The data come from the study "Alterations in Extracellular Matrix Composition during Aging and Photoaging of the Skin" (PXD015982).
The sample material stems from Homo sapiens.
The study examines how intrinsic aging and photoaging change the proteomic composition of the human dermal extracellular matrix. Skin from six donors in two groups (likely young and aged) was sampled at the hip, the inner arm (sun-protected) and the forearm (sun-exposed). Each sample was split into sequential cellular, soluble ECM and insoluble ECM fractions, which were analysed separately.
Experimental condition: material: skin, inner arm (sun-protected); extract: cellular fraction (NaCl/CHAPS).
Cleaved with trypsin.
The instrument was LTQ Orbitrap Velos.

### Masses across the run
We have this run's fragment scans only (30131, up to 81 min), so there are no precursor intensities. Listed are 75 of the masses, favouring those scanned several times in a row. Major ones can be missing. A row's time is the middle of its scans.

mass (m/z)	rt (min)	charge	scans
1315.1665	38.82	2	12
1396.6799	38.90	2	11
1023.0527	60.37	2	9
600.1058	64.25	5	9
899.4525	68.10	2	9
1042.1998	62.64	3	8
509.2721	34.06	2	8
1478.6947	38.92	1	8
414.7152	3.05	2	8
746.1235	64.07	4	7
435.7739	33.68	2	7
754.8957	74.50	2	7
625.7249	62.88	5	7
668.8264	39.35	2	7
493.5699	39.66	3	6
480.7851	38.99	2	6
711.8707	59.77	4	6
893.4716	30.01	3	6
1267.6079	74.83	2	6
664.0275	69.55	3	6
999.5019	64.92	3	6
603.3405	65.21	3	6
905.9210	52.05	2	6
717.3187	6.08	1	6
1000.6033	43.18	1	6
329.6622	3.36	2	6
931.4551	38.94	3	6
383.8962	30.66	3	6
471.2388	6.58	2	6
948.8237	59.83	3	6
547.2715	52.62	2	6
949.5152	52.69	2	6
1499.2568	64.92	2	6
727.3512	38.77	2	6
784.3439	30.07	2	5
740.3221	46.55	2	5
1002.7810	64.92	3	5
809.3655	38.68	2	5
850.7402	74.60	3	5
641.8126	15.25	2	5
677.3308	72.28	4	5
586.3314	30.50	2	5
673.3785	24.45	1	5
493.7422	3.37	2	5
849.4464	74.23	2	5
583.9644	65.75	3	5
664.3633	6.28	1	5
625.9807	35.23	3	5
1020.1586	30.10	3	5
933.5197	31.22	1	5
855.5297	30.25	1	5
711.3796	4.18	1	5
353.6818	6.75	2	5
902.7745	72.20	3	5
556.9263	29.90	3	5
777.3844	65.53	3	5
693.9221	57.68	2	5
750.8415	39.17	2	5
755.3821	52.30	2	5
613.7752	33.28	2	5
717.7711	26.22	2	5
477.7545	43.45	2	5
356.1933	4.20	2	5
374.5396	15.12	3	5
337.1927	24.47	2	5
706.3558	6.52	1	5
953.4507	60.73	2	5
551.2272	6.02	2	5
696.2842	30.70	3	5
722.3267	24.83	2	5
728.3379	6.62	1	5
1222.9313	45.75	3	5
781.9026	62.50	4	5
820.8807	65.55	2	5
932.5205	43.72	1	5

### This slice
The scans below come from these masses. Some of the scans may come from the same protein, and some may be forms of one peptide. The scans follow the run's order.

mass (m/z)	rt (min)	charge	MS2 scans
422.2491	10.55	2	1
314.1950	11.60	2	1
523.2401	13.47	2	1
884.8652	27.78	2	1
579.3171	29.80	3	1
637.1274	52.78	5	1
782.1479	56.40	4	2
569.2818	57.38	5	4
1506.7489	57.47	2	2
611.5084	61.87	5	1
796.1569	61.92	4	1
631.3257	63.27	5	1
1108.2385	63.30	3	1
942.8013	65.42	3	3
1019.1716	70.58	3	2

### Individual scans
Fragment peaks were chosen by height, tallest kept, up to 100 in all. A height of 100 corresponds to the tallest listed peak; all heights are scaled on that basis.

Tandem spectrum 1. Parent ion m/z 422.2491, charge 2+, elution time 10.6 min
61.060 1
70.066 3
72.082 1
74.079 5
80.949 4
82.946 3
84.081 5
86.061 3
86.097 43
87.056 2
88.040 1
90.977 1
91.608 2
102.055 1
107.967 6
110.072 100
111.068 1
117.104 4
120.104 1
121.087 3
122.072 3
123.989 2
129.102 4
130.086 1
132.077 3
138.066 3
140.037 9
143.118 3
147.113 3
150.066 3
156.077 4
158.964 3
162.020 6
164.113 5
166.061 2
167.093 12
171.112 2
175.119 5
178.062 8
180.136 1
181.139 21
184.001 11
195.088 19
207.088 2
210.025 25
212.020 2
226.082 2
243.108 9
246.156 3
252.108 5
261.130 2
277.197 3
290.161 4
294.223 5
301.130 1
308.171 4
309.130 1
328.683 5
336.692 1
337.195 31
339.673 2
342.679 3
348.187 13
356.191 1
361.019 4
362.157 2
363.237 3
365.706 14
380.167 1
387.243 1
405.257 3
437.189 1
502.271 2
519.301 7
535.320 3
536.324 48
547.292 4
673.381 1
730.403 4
Fragment assignments:
  181.14 y1
  294.22 y2
  536.32 y4
  308.17 b3
  164.11 y1-NH3
  277.20 y2-NH3
  405.26 y3-NH3
  519.30 y4-NH3
  290.16 b3-H2O
  143.12 internal VA-CO
  171.11 internal VA
  243.11 internal NQ
  356.19 internal NQL
  72.08 V immonium
  86.10 L/I immonium
  87.06 N immonium
  110.07 H immonium
Candidates:
- HVANQLR(+6): medium
Protein: Guanylate cyclase soluble subunit beta-2 (GUCY1B2, O75343), if the peptide is right

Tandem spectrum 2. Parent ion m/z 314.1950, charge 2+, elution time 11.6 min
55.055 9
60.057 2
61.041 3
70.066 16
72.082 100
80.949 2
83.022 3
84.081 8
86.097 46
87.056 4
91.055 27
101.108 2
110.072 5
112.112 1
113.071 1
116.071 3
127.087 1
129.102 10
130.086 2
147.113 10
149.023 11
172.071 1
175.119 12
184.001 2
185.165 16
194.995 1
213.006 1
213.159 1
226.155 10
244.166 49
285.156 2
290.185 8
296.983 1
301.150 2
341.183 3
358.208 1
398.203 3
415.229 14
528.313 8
Fragment assignments:
  147.11 y1
  244.17 y2
  528.31 y6
  130.09 y1-NH3
  226.16 y2-H2O
  129.10 a2
  285.16 internal GGLG
  70.07 P immonium
  72.08 V immonium
  84.08 K-NH3 immonium
  86.10 L/I immonium
  101.11 K immonium
Candidates:
- VGGLGPK: very low
Protein: Gamma-tubulin complex component 6 (TUBGCP6, Q96RT7), if the peptide is right

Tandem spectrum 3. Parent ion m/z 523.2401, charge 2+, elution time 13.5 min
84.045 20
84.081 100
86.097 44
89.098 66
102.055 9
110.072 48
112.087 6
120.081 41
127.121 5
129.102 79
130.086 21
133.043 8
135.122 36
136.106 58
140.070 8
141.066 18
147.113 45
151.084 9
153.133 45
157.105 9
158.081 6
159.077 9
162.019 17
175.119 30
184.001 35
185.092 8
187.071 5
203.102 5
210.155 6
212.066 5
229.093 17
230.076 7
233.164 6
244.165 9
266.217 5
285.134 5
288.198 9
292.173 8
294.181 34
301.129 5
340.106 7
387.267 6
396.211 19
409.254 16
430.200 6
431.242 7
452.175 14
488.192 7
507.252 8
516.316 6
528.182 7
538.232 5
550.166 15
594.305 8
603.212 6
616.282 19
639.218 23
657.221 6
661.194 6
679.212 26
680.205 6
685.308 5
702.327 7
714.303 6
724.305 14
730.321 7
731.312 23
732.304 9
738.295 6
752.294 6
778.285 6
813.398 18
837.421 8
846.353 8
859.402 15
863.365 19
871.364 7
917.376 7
Fragment assignments:
  147.11 y1
  294.18 y2
  431.24 y3
  594.31 y4
  731.31 y5
  859.40 y6
  430.20 y6 2+
  187.07 b2
  452.18 b4
  752.29 b6
  129.10 y1-H2O
  130.09 y1-NH3
  159.08 a2
  724.31 a6
  84.08 K-NH3 immonium
  110.07 H immonium
  120.08 F immonium
Candidates:
- ADKDYHFK and a sodium ion in place of a proton (+21.982 Da), position not fixed by the fragments: fairly high
Protein: Nucleophosmin (NPM1, P06748)

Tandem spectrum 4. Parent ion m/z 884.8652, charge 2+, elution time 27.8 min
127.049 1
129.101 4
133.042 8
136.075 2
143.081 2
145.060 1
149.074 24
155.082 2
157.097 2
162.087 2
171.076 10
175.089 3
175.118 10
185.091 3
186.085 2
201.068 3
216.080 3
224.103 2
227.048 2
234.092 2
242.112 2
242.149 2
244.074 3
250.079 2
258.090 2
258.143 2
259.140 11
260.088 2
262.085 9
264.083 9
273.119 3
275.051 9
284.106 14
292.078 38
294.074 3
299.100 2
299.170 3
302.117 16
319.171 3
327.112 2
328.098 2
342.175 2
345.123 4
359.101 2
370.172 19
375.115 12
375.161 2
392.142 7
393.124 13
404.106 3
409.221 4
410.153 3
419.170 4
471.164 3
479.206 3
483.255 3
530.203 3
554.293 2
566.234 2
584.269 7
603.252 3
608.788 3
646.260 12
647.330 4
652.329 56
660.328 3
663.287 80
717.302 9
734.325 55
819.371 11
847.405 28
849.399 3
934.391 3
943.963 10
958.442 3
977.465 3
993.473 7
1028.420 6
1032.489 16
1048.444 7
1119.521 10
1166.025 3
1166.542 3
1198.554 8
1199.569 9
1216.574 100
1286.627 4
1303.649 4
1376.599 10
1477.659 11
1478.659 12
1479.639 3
Fragment assignments:
  175.12 y1
  319.17 y3
  479.21 y4
  566.23 y5
  663.29 y6
  734.33 y7
  847.41 y8
  1032.49 y10
  1119.52 y11
  1216.57 y12
  608.79 y12 2+
  1376.60 y13
  1477.66 y14
  292.08 b2
  393.12 b3
  646.26 y6-NH3
  717.30 y7-NH3
  958.44 y9-NH3
  1198.55 y12-H2O
  375.12 b3-H2O
  264.08 a2
  127.05 internal SG-H2O
  145.06 internal SG
  157.10 internal PS-CO
  185.09 internal PS
  186.09 internal GQ
  224.10 internal PSG-H2O
  234.09 internal C(cam)T-CO
  242.11 internal PSG
  242.15 internal QI
  244.07 internal C(cam)T-H2O
  258.09 internal C(cam)P
  262.09 internal C(cam)T
  273.12 internal SGQ
  299.17 internal GQI
  327.11 internal C(cam)PS-H2O
  345.12 internal C(cam)PS
  370.17 internal PSGQ
  483.26 internal PSGQI
  554.29 internal PSGQIA
  133.04 C(cam) immonium
  1478.66 y14 iso1
Candidates:
- MC(cam)TC(cam)PSGQIAPSC(cam)GSR: high
Protein: Fibrillin-1 (FBN1, P35555)

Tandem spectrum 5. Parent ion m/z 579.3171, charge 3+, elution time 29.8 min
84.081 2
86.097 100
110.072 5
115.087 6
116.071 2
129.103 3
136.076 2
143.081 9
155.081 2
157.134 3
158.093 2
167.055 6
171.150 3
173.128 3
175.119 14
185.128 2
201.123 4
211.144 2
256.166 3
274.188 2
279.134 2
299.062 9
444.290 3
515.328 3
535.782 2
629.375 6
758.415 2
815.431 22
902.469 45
Fragment assignments:
  175.12 y1
  274.19 y2
  444.29 y4
  515.33 y5
  629.38 y6
  758.42 y7
  815.43 y8
  902.47 y9
  158.09 y1-NH3
  115.09 internal AA-CO
  143.08 internal AA
  157.13 internal AI-CO
  173.13 internal IS-CO
  185.13 internal AI
  201.12 internal IS
  256.17 internal AAI
  84.08 K-NH3 immonium
  86.10 L/I immonium
  136.08 Y immonium
Candidates:
- Q(deam)YRKAAISGENAGLVR at M+2: fairly high
- QYRKAAISGENAGLVR at M+3: very low
The 1 Da shift has two readings: isotope or deamidation.
Protein: Inter-alpha-trypsin inhibitor heavy chain H1 (ITIH1, P19827)

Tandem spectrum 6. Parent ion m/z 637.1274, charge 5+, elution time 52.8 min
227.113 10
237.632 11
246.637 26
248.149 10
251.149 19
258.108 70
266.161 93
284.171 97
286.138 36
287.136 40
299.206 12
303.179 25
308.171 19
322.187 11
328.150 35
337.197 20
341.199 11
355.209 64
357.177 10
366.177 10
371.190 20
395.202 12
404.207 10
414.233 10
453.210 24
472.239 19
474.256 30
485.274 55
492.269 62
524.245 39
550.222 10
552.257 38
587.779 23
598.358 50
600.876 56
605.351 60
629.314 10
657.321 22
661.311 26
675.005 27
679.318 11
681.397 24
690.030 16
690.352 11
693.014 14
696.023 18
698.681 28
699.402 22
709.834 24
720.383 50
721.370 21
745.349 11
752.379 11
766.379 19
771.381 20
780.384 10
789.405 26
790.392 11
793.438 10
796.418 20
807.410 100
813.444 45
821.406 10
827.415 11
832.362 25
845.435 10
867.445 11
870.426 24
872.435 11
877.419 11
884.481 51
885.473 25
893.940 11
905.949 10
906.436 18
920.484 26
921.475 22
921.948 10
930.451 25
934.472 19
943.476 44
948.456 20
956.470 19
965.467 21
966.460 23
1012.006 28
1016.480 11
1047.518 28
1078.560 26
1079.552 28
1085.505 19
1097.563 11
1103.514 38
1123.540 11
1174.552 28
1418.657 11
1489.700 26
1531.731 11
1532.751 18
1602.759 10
Fragment assignments:
  284.17 y2
  355.21 y3
  492.27 y4
  246.64 y4 2+
  605.35 y5
  303.18 y5 2+
  720.38 y6
  807.41 y7
  404.21 y7 2+
  920.48 y8
  1078.56 y10
  790.39 y22 3+
  299.21 b3
  414.23 b4
  485.27 b5
  598.36 b6
  699.40 b7
  813.44 b8
  884.48 b9
  789.41 b15 2+
  821.41 b24 3+
  266.16 y2-H2O
  337.20 y3-H2O
  474.26 y4-H2O
  395.20 y7-H2O 2+
  681.40 b7-H2O
  341.20 b7-H2O 2+
  796.42 b8-NH3
  780.38 b15-H2O 2+
  258.11 internal ADA
  286.14 internal VAD
  287.14 internal TNA
  322.19 internal LHA
  357.18 internal VADA
  366.18 internal DLH
  371.19 internal ADAL
  453.21 internal SDLH
Candidates:
- KVADALTNAVAH(cam)VDDMPNALSALSDLHAHK: low
Protein: Hemoglobin subunit alpha (HBA1, P69905) (or a close relative), if the peptide is right

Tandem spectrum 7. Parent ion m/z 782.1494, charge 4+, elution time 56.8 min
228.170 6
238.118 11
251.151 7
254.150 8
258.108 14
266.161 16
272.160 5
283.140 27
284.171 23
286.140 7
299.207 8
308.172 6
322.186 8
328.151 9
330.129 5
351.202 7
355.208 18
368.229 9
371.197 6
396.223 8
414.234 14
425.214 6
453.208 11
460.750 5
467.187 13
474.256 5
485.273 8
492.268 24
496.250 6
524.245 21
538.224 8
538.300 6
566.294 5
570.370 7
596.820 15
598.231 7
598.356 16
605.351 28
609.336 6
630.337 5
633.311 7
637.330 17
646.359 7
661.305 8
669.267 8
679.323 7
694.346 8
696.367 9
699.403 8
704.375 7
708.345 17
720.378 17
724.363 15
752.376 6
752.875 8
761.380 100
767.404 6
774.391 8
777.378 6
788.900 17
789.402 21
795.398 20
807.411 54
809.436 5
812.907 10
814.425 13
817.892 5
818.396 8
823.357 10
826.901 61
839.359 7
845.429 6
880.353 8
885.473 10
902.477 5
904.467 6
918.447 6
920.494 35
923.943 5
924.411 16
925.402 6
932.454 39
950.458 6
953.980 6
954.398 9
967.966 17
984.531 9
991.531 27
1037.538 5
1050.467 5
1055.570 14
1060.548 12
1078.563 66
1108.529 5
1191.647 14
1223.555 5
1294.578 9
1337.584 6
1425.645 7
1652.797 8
Fragment assignments:
  284.17 y2
  355.21 y3
  492.27 y4
  605.35 y5
  720.38 y6
  807.41 y7
  920.49 y8
  460.75 y8 2+
  991.53 y9
  1078.56 y10
  1191.65 y11
  228.17 b2
  299.21 b3
  414.23 b4
  485.27 b5
  598.36 b6
  699.40 b7
  814.43 b8
  885.47 b9
  984.53 b10
  1055.57 b11
  596.82 b12 2+
  646.36 b13 2+
  761.38 b15 2+
  1652.80 b16
  826.90 b16 2+
  932.45 b18 2+
  967.97 b19 2+
  266.16 y2-H2O
  474.26 y4-H2O
  789.40 y7-H2O
  902.48 y8-H2O
  1060.55 y10-H2O
  396.22 b4-H2O
  752.38 b15-H2O 2+
  817.89 b16-H2O 2+
  923.94 b18-NH3 2+
  251.15 internal LH
  254.15 internal ALS-H2O
  258.11 internal ADA
  272.16 internal ALS
  283.14 internal PNA
  286.14 internal VAD
  308.17 internal VAH
  322.19 internal LHA
  330.13 internal VDD
  453.21 internal SDLH
  467.19 internal HVDD
  752.88 b15-H2O 2+ iso1
  818.40 b16-H2O 2+ iso1
Candidates:
- KVADALTN(deam)AVAHVDDMPNALSALSDLHAHK: high
Protein: Hemoglobin subunit alpha (HBA1, P69905) (or a close relative)

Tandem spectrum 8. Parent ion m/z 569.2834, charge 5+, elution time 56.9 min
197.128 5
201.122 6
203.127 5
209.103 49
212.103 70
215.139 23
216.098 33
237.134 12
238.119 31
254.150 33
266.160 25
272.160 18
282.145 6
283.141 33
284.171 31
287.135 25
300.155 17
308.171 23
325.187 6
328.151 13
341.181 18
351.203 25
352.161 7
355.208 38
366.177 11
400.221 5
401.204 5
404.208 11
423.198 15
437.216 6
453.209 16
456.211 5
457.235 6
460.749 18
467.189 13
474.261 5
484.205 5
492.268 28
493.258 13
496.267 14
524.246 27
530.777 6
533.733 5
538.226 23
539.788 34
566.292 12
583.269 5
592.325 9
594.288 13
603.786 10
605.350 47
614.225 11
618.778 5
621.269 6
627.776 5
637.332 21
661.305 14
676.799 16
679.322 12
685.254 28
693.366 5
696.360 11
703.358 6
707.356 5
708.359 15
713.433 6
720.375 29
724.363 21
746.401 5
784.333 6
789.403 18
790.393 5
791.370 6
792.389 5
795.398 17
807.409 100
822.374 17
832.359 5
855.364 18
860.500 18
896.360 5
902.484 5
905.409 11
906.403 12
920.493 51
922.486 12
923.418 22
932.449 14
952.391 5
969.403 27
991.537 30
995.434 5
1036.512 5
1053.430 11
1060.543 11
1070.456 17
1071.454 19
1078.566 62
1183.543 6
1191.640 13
Against scan 7, the neutral mass is about 283.19 Da lighter. Recurring here: scan 7's y5, y6, y7, y8, y8 2+, y9, y10 and y11.
Fragment assignments:
  284.17 y2
  355.21 y3
  492.27 y4
  605.35 y5
  720.38 y6
  807.41 y7
  404.21 y7 2+
  920.49 y8
  460.75 y8 2+
  991.54 y9
  496.27 y9 2+
  1078.57 y10
  539.79 y10 2+
  1191.64 y11
  300.16 b3
  401.20 b4
  266.16 y2-H2O
  703.36 y6-NH3
  789.40 y7-H2O
  790.39 y7-NH3
  902.48 y8-H2O
  1060.54 y10-H2O
  530.78 y10-H2O 2+
  282.15 b3-H2O
  676.80 b13-NH3 2+
  272.16 a3
  283.14 internal PNA
  287.14 internal TNA
  308.17 internal VAH
  352.16 internal HVD
  366.18 internal DLH
  400.22 internal ALTN
  423.20 internal AHVD
  437.22 internal DLHA
  453.21 internal SDLH
  467.19 internal HVDD
Candidates:
- DALTNAVAHVDDM(ox)PNALSALSDLHAHK: low
- DALTNAVAHVDDMP(ox)NALSALSDLHAHK: very low
- DALTNAVAH(ox)VDDMPNALSALSDLHAHK: very low
Localization is not certain.
Protein: Hemoglobin subunit alpha (HBA1, P69905) (or a close relative)

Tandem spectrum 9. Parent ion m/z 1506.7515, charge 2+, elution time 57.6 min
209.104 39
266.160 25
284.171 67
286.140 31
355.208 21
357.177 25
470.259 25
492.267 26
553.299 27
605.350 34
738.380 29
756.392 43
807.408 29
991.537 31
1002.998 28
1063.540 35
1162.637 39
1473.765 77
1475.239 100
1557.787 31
Relative to scan 7, the neutral mass is about 113.08 Da lighter. Shared peaks include that scan's y2, y3, y4, y5, y7 and y9.
Fragment assignments:
  284.17 y2
  355.21 y3
  492.27 y4
  605.35 y5
  807.41 y7
  991.54 y9
  1473.77 y14
  286.14 b3
  357.18 b4
  470.26 b5
  756.39 b8
  1063.54 b11
  1162.64 b12
  266.16 y2-H2O
  553.30 b6-H2O
  738.38 b8-H2O
  209.10 internal AH
Candidates:
- VADALTNAVAHVDDM(ox)PNALSALSDLHAHK: fairly high
Protein: Hemoglobin subunit alpha (HBA1, P69905) (or a close relative)

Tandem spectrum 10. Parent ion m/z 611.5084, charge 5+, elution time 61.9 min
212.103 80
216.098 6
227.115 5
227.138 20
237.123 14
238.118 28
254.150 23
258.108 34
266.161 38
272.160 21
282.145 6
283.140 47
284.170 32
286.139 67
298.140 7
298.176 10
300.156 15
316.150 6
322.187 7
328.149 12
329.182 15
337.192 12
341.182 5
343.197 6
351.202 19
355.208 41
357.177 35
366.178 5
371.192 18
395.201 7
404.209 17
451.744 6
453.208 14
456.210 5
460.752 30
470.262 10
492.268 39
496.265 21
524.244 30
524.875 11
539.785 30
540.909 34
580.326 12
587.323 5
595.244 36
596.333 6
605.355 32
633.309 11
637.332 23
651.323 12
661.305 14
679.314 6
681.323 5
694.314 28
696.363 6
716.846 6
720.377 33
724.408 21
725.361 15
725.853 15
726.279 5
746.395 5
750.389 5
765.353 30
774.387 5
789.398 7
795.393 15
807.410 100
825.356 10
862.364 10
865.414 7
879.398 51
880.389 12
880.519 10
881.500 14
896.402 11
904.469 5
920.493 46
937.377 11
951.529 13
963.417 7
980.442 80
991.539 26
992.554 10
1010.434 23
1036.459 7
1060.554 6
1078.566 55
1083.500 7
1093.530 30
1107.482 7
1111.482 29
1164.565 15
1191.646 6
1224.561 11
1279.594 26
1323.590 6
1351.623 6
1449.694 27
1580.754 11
Compared with scan 9, this peptide measures about 41.02 Da heavier. The peaks in common include scan 9's b4, b5, y2, y3, y4, y5, y7 and y9.
Fragment assignments:
  284.17 y2
  355.21 y3
  492.27 y4
  605.36 y5
  720.38 y6
  807.41 y7
  404.21 y7 2+
  920.49 y8
  460.75 y8 2+
  991.54 y9
  496.27 y9 2+
  1078.57 y10
  539.79 y10 2+
  1191.65 y11
  596.33 y11 2+
  286.14 b3
  357.18 b4
  470.26 b5
  1449.69 b14
  725.36 b14 2+
  1580.75 b15
  266.16 y2-H2O
  789.40 y7-H2O
  395.20 y7-H2O 2+
  451.74 y8-H2O 2+
  1060.55 y10-H2O
  587.32 y11-H2O 2+
  716.85 b14-NH3 2+
  329.18 a4
  254.15 internal ALS-H2O
  258.11 internal ADA
  272.16 internal ALS
  283.14 internal PNA
  298.14 internal LSD-H2O
  300.16 internal DAL
  316.15 internal LSD
  322.19 internal LHA
  343.20 internal ALSA
  366.18 internal DLH
  371.19 internal ADAL
  453.21 internal SDLH
Candidates:
- VADALTNAVAH(cam)VDDMPNALSALSDLHAHK: low
- VADALTNAVAHVD(cam)DMPNALSALSDLHAHK: very low
- VADALTNAVAHVDD(cam)MPNALSALSDLHAHK: very low
Localization is not certain.
Protein: Hemoglobin subunit alpha (HBA1, P69905) (or a close relative), if the peptide is right

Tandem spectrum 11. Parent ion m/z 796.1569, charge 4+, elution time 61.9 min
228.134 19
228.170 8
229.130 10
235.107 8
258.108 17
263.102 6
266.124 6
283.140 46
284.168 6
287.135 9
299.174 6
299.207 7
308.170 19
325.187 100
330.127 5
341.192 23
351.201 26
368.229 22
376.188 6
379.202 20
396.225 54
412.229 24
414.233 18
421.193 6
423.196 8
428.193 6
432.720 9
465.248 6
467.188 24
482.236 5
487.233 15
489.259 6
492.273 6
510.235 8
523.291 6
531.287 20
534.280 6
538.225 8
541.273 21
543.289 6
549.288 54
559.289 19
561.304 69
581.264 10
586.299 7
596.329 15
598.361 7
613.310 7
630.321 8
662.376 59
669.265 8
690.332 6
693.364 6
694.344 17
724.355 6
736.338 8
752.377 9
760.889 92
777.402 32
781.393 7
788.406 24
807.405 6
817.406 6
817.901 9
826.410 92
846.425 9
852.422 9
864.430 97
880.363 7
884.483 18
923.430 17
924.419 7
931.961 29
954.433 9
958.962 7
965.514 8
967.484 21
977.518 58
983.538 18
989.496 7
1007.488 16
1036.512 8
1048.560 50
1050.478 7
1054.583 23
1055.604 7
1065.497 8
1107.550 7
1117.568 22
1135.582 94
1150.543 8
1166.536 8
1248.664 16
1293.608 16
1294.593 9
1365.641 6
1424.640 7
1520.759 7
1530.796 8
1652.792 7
Against scan 7, this peptide measures about 56.03 Da heavier. The peaks in common include scan 7's b2, b3, b4 and b6.
Fragment assignments:
  341.19 y2
  412.23 y3
  549.29 y4
  662.38 y5
  777.40 y6
  864.43 y7
  432.72 y7 2+
  977.52 y8
  489.26 y8 2+
  1048.56 y9
  1135.58 y10
  379.20 y10 3+
  1248.66 y11
  1530.80 y14
  228.17 b2
  299.21 b3
  414.23 b4
  598.36 b6
  884.48 b9
  983.54 b10
  492.27 b10 2+
  1054.58 b11
  596.33 b12 2+
  1520.76 b15
  760.89 b15 2+
  826.41 b16 2+
  931.96 b18 2+
  967.48 b19 2+
  846.43 y7-H2O
  1117.57 y10-H2O
  559.29 y10-H2O 2+
  396.23 b4-H2O
  752.38 b15-NH3 2+
  817.41 b16-H2O 2+
  817.90 b16-NH3 2+
  923.43 b18-NH3 2+
  958.96 b19-NH3 2+
  258.11 internal ADA
  266.12 internal AH(cam)
  283.14 internal PNA
  287.14 internal TNA
  308.17 internal VAH
  330.13 internal VDD
  423.20 internal AHVD
  467.19 internal HVDD
Candidates:
- KVADALTNAVAHVDDMPNALSALSDLHAH(cam)K: low
- KVADALTNAVAHVDDMPNALSALSDLHAHK(cam): very low
Localization is not certain.
Protein: Hemoglobin subunit alpha (HBA1, P69905) (or a close relative), if the peptide is right

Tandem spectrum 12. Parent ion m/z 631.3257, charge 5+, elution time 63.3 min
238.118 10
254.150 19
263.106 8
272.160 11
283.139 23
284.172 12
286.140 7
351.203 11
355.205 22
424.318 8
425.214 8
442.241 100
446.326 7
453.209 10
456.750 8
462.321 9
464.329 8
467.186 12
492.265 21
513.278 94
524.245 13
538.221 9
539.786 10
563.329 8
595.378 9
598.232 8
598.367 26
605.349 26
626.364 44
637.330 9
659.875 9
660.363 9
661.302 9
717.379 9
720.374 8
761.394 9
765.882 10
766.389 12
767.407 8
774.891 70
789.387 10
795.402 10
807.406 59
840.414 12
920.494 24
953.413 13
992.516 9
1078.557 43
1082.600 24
Fragment assignments:
  284.17 y2
  355.21 y3
  492.27 y4
  605.35 y5
  720.37 y6
  807.41 y7
  920.49 y8
  1078.56 y10
  539.79 y10 2+
  598.37 b6
  456.75 b9 2+
  1082.60 b11
  717.38 b14 2+
  774.89 b15 2+
  840.41 b16 2+
  789.39 y7-H2O
  765.88 b15-H2O 2+
  254.15 internal ALS-H2O
  272.16 internal ALS
  283.14 internal PNA
  286.14 internal VAD
  453.21 internal SDLH
  467.19 internal HVDD
  766.39 b15-H2O 2+ iso1
Candidates:
- KVADALT(fo)NAVAHVDDMPNALSALSDLHAHK: very low
- (fo)-KVADALTNAVAHVDDMPNALSALSDLHAHK: very low
Localization is not certain.
Protein: Hemoglobin subunit alpha (HBA1, P69905) (or a close relative), if the peptide is right

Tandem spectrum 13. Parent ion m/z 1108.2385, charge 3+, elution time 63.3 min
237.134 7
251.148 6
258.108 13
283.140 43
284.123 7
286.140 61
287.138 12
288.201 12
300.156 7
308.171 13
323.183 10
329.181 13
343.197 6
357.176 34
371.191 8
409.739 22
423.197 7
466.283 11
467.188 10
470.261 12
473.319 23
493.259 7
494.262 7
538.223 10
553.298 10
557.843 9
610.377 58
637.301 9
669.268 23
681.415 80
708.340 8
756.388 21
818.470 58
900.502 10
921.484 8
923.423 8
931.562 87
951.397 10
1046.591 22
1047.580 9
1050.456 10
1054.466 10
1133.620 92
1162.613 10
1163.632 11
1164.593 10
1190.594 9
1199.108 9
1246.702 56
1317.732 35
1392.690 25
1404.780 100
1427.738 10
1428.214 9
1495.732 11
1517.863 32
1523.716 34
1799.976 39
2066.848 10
Relative to scan 9, this peptide measures about 310.21 Da heavier. Shared peaks include that scan's b3, b4, b5, b8 and b12.
Fragment assignments:
  288.20 y2
  473.32 y3
  610.38 y4
  681.42 y5
  818.47 y6
  409.74 y6 2+
  931.56 y7
  466.28 y7 2+
  1046.59 y8
  1133.62 y9
  1246.70 y10
  1317.73 y11
  1404.78 y12
  1517.86 y13
  1799.98 y16
  900.50 y16 2+
  1199.11 y21 2+
  286.14 b3
  357.18 b4
  470.26 b5
  756.39 b8
  1162.61 b12
  1392.69 b14
  1523.72 b15
  1190.59 y21-NH3 2+
  553.30 b6-H2O
  329.18 a4
  237.13 internal HV
  251.15 internal LH
  258.11 internal ADA
  283.14 internal PNA
  300.16 internal DAL
  308.17 internal VAH
  323.18 internal HK(cam)
  343.20 internal ALSA
  371.19 internal ADAL
  423.20 internal AHVD
  467.19 internal HVDD
Candidates:
- VADALTNAVAHVDDMPNALSALSDLHAHK(cam)LR: fairly high
Protein: Hemoglobin subunit alpha (HBA1, P69905) (or a close relative)

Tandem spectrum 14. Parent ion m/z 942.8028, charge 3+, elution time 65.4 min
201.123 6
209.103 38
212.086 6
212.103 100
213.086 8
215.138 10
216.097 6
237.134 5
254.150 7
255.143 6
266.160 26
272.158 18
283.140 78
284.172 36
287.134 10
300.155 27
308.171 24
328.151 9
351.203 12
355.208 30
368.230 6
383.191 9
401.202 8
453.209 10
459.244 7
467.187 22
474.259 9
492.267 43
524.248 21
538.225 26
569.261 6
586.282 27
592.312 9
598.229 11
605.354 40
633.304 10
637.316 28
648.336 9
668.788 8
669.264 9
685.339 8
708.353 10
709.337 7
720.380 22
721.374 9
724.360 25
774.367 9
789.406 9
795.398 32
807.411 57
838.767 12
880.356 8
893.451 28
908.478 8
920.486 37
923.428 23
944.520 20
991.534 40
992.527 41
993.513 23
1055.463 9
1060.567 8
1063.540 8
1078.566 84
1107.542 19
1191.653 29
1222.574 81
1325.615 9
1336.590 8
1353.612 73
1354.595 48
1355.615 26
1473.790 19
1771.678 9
Against scan 9, this peptide measures about 186.10 Da lighter. Shared peaks include that scan's y2, y3, y4, y5, y7, y9 and y14.
Fragment assignments:
  284.17 y2
  355.21 y3
  492.27 y4
  605.35 y5
  720.38 y6
  807.41 y7
  920.49 y8
  991.53 y9
  1078.57 y10
  1191.65 y11
  1473.79 y14
  300.16 b3
  401.20 b4
  586.28 b6
  893.45 b9
  992.53 b10
  1107.54 b11
  1222.57 b12
  1353.61 b13
  266.16 y2-H2O
  474.26 y4-H2O
  789.41 y7-H2O
  1060.57 y10-H2O
  383.19 b4-H2O
  569.26 b6-NH3
  1336.59 b13-NH3
  668.79 b13-NH3 2+
  272.16 a3
  1325.62 a13
  201.12 internal LS
  209.10 internal AH
  212.10 internal PN
  215.14 internal LT
  216.10 internal TN
  237.13 internal HV
  283.14 internal PNA
  287.13 internal TNA
  308.17 internal VAH
  453.21 internal SDLH
  459.24 internal LHAH
  467.19 internal HVDD
Candidates:
- DALTNAVAHVDDMPNALSALSDLHAHK: high
Protein: Hemoglobin subunit alpha (HBA1, P69905) (or a close relative)

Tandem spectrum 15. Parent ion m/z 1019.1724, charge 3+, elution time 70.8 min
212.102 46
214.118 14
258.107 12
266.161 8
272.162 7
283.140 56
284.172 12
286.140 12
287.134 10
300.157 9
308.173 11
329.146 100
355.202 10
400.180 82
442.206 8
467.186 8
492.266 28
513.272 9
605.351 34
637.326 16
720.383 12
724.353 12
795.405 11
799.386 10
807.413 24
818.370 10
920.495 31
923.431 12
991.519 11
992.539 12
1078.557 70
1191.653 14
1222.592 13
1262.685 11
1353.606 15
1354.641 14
Against scan 9, the neutral mass is about 43.01 Da heavier. The peaks in common include that scan's y2, y3, y4, y5, y7 and y9. Shifted by that mass: scan 9's b3 to 329.15, b4 to 400.18, b5 to 513.27, b8 to 799.39.
Fragment assignments:
  284.17 y2
  355.20 y3
  492.27 y4
  605.35 y5
  720.38 y6
  807.41 y7
  920.50 y8
  991.52 y9
  1078.56 y10
  1191.65 y11
  1262.69 y12
  214.12 b2
  329.15 b3
  400.18 b4
  513.27 b5
  799.39 b8
  266.16 y2-H2O
  212.10 internal PN
  258.11 internal ADA
  272.16 internal ALS
  283.14 internal PNA
  287.13 internal TNA
  300.16 internal DAL
  308.17 internal VAH
  467.19 internal HVDD
Candidates:
- (carb)-VADALTNAVAHVDDM(ox)PNALSALSDLHAHK: medium
- (carb)-VADALTNAVAHVDDMP(ox)NALSALSDLHAHK: very low
Localization is not certain.
Protein: Hemoglobin subunit alpha (HBA1, P69905) (or a close relative)

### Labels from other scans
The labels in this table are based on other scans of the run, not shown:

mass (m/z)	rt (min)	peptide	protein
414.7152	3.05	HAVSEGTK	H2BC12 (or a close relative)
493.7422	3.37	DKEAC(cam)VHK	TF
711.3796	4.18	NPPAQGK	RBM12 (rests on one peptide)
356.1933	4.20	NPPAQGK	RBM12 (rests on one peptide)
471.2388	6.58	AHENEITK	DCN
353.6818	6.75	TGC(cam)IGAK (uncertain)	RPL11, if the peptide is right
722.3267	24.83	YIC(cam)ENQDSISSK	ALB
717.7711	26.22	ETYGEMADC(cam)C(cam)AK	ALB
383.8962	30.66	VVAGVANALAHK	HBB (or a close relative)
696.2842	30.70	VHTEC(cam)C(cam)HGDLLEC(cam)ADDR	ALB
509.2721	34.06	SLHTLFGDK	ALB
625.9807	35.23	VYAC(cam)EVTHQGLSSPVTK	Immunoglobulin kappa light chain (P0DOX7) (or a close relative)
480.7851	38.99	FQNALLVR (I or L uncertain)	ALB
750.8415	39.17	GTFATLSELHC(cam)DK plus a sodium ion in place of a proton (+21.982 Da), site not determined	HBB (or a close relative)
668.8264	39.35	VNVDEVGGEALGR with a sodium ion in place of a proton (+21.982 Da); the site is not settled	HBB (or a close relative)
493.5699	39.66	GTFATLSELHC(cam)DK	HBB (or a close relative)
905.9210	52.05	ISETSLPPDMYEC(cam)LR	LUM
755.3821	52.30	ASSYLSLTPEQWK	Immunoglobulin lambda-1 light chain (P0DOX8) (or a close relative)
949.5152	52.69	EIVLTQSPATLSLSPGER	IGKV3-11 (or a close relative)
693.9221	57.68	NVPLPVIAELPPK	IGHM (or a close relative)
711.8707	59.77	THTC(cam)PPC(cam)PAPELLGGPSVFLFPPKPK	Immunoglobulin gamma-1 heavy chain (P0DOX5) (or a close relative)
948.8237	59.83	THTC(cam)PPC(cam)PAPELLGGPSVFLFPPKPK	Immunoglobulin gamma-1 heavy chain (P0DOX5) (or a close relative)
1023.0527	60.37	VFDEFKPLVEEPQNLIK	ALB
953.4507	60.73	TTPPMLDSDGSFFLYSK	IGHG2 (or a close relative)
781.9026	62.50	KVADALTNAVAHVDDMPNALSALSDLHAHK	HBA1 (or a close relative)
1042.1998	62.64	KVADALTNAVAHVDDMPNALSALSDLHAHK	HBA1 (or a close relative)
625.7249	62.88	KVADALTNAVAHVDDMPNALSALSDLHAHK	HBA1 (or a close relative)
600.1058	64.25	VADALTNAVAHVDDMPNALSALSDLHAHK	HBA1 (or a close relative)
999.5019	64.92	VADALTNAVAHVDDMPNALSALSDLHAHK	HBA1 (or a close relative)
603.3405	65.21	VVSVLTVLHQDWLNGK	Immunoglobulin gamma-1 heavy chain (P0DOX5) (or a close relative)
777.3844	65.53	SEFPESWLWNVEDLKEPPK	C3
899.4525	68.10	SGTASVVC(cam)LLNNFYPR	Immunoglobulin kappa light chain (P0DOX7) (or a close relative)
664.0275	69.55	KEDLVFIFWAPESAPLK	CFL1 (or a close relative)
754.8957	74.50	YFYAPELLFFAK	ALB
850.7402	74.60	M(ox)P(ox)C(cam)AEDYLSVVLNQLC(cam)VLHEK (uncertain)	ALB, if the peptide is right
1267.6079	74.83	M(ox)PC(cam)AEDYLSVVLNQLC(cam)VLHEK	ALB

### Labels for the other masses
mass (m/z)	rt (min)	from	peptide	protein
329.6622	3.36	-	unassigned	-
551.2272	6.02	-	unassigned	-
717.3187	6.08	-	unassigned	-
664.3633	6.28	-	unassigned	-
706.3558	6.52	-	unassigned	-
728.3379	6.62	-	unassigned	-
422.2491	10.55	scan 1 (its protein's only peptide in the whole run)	HVANQLR(+6) (uncertain)	GUCY1B2, if the peptide is right (rests on one peptide)
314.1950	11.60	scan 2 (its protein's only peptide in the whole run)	VGGLGPK (only a guess)	TUBGCP6, if the peptide is right (rests on one peptide)
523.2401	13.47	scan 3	ADKDYHFK with a sodium ion in place of a proton (+21.982 Da) (unlocalised)	NPM1
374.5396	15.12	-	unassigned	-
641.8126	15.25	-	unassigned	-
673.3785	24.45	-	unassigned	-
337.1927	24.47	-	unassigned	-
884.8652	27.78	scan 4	MC(cam)TC(cam)PSGQIAPSC(cam)GSR	FBN1
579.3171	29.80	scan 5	Q(deam)YRKAAISGENAGLVR at M+2	ITIH1
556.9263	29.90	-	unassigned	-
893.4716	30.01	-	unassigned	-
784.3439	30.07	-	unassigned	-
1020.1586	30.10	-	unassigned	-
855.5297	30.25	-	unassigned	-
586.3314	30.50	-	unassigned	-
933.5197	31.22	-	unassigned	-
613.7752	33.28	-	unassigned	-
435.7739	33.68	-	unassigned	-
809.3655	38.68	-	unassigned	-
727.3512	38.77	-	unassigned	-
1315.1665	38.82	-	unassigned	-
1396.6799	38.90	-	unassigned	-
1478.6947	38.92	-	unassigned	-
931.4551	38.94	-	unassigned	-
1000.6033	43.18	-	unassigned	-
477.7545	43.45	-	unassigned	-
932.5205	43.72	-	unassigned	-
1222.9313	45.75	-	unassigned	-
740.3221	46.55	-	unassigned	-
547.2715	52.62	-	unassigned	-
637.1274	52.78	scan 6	KVADALTNAVAH(cam)VDDMPNALSALSDLHAHK (uncertain)	HBA1 (or a close relative), if the peptide is right
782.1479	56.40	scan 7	KVADALTN(deam)AVAHVDDMPNALSALSDLHAHK	HBA1 (or a close relative)
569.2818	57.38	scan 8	DALTNAVAHVDDM(ox)PNALSALSDLHAHK (site uncertain)	HBA1 (or a close relative)
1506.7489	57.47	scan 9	VADALTNAVAHVDDM(ox)PNALSALSDLHAHK	HBA1 (or a close relative)
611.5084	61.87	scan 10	VADALTNAVAH(cam)VDDMPNALSALSDLHAHK (uncertain)	HBA1 (or a close relative), if the peptide is right
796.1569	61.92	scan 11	KVADALTNAVAHVDDMPNALSALSDLHAH(cam)K (uncertain)	HBA1 (or a close relative), if the peptide is right
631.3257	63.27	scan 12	KVADALT(fo)NAVAHVDDMPNALSALSDLHAHK (only a guess)	HBA1 (or a close relative), if the peptide is right
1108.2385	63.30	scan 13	VADALTNAVAHVDDMPNALSALSDLHAHK(cam)LR	HBA1 (or a close relative)
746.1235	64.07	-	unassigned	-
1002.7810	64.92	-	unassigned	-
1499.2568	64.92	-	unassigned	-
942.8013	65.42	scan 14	DALTNAVAHVDDMPNALSALSDLHAHK	HBA1 (or a close relative)
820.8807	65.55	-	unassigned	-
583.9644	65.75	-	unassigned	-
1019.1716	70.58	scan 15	(carb)-VADALTNAVAHVDDM(ox)PNALSALSDLHAHK (site uncertain)	HBA1 (or a close relative)
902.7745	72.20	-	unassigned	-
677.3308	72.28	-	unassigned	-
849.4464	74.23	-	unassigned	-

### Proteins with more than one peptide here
- Scans 7, 8, 9, 13, 14 and 15: 4 peptides of Hemoglobin subunit alpha (HBA1, P69905). These scans cover residues 62-93 of its 142 residues. Scans 6, 10, 11 and 12 may belong here too.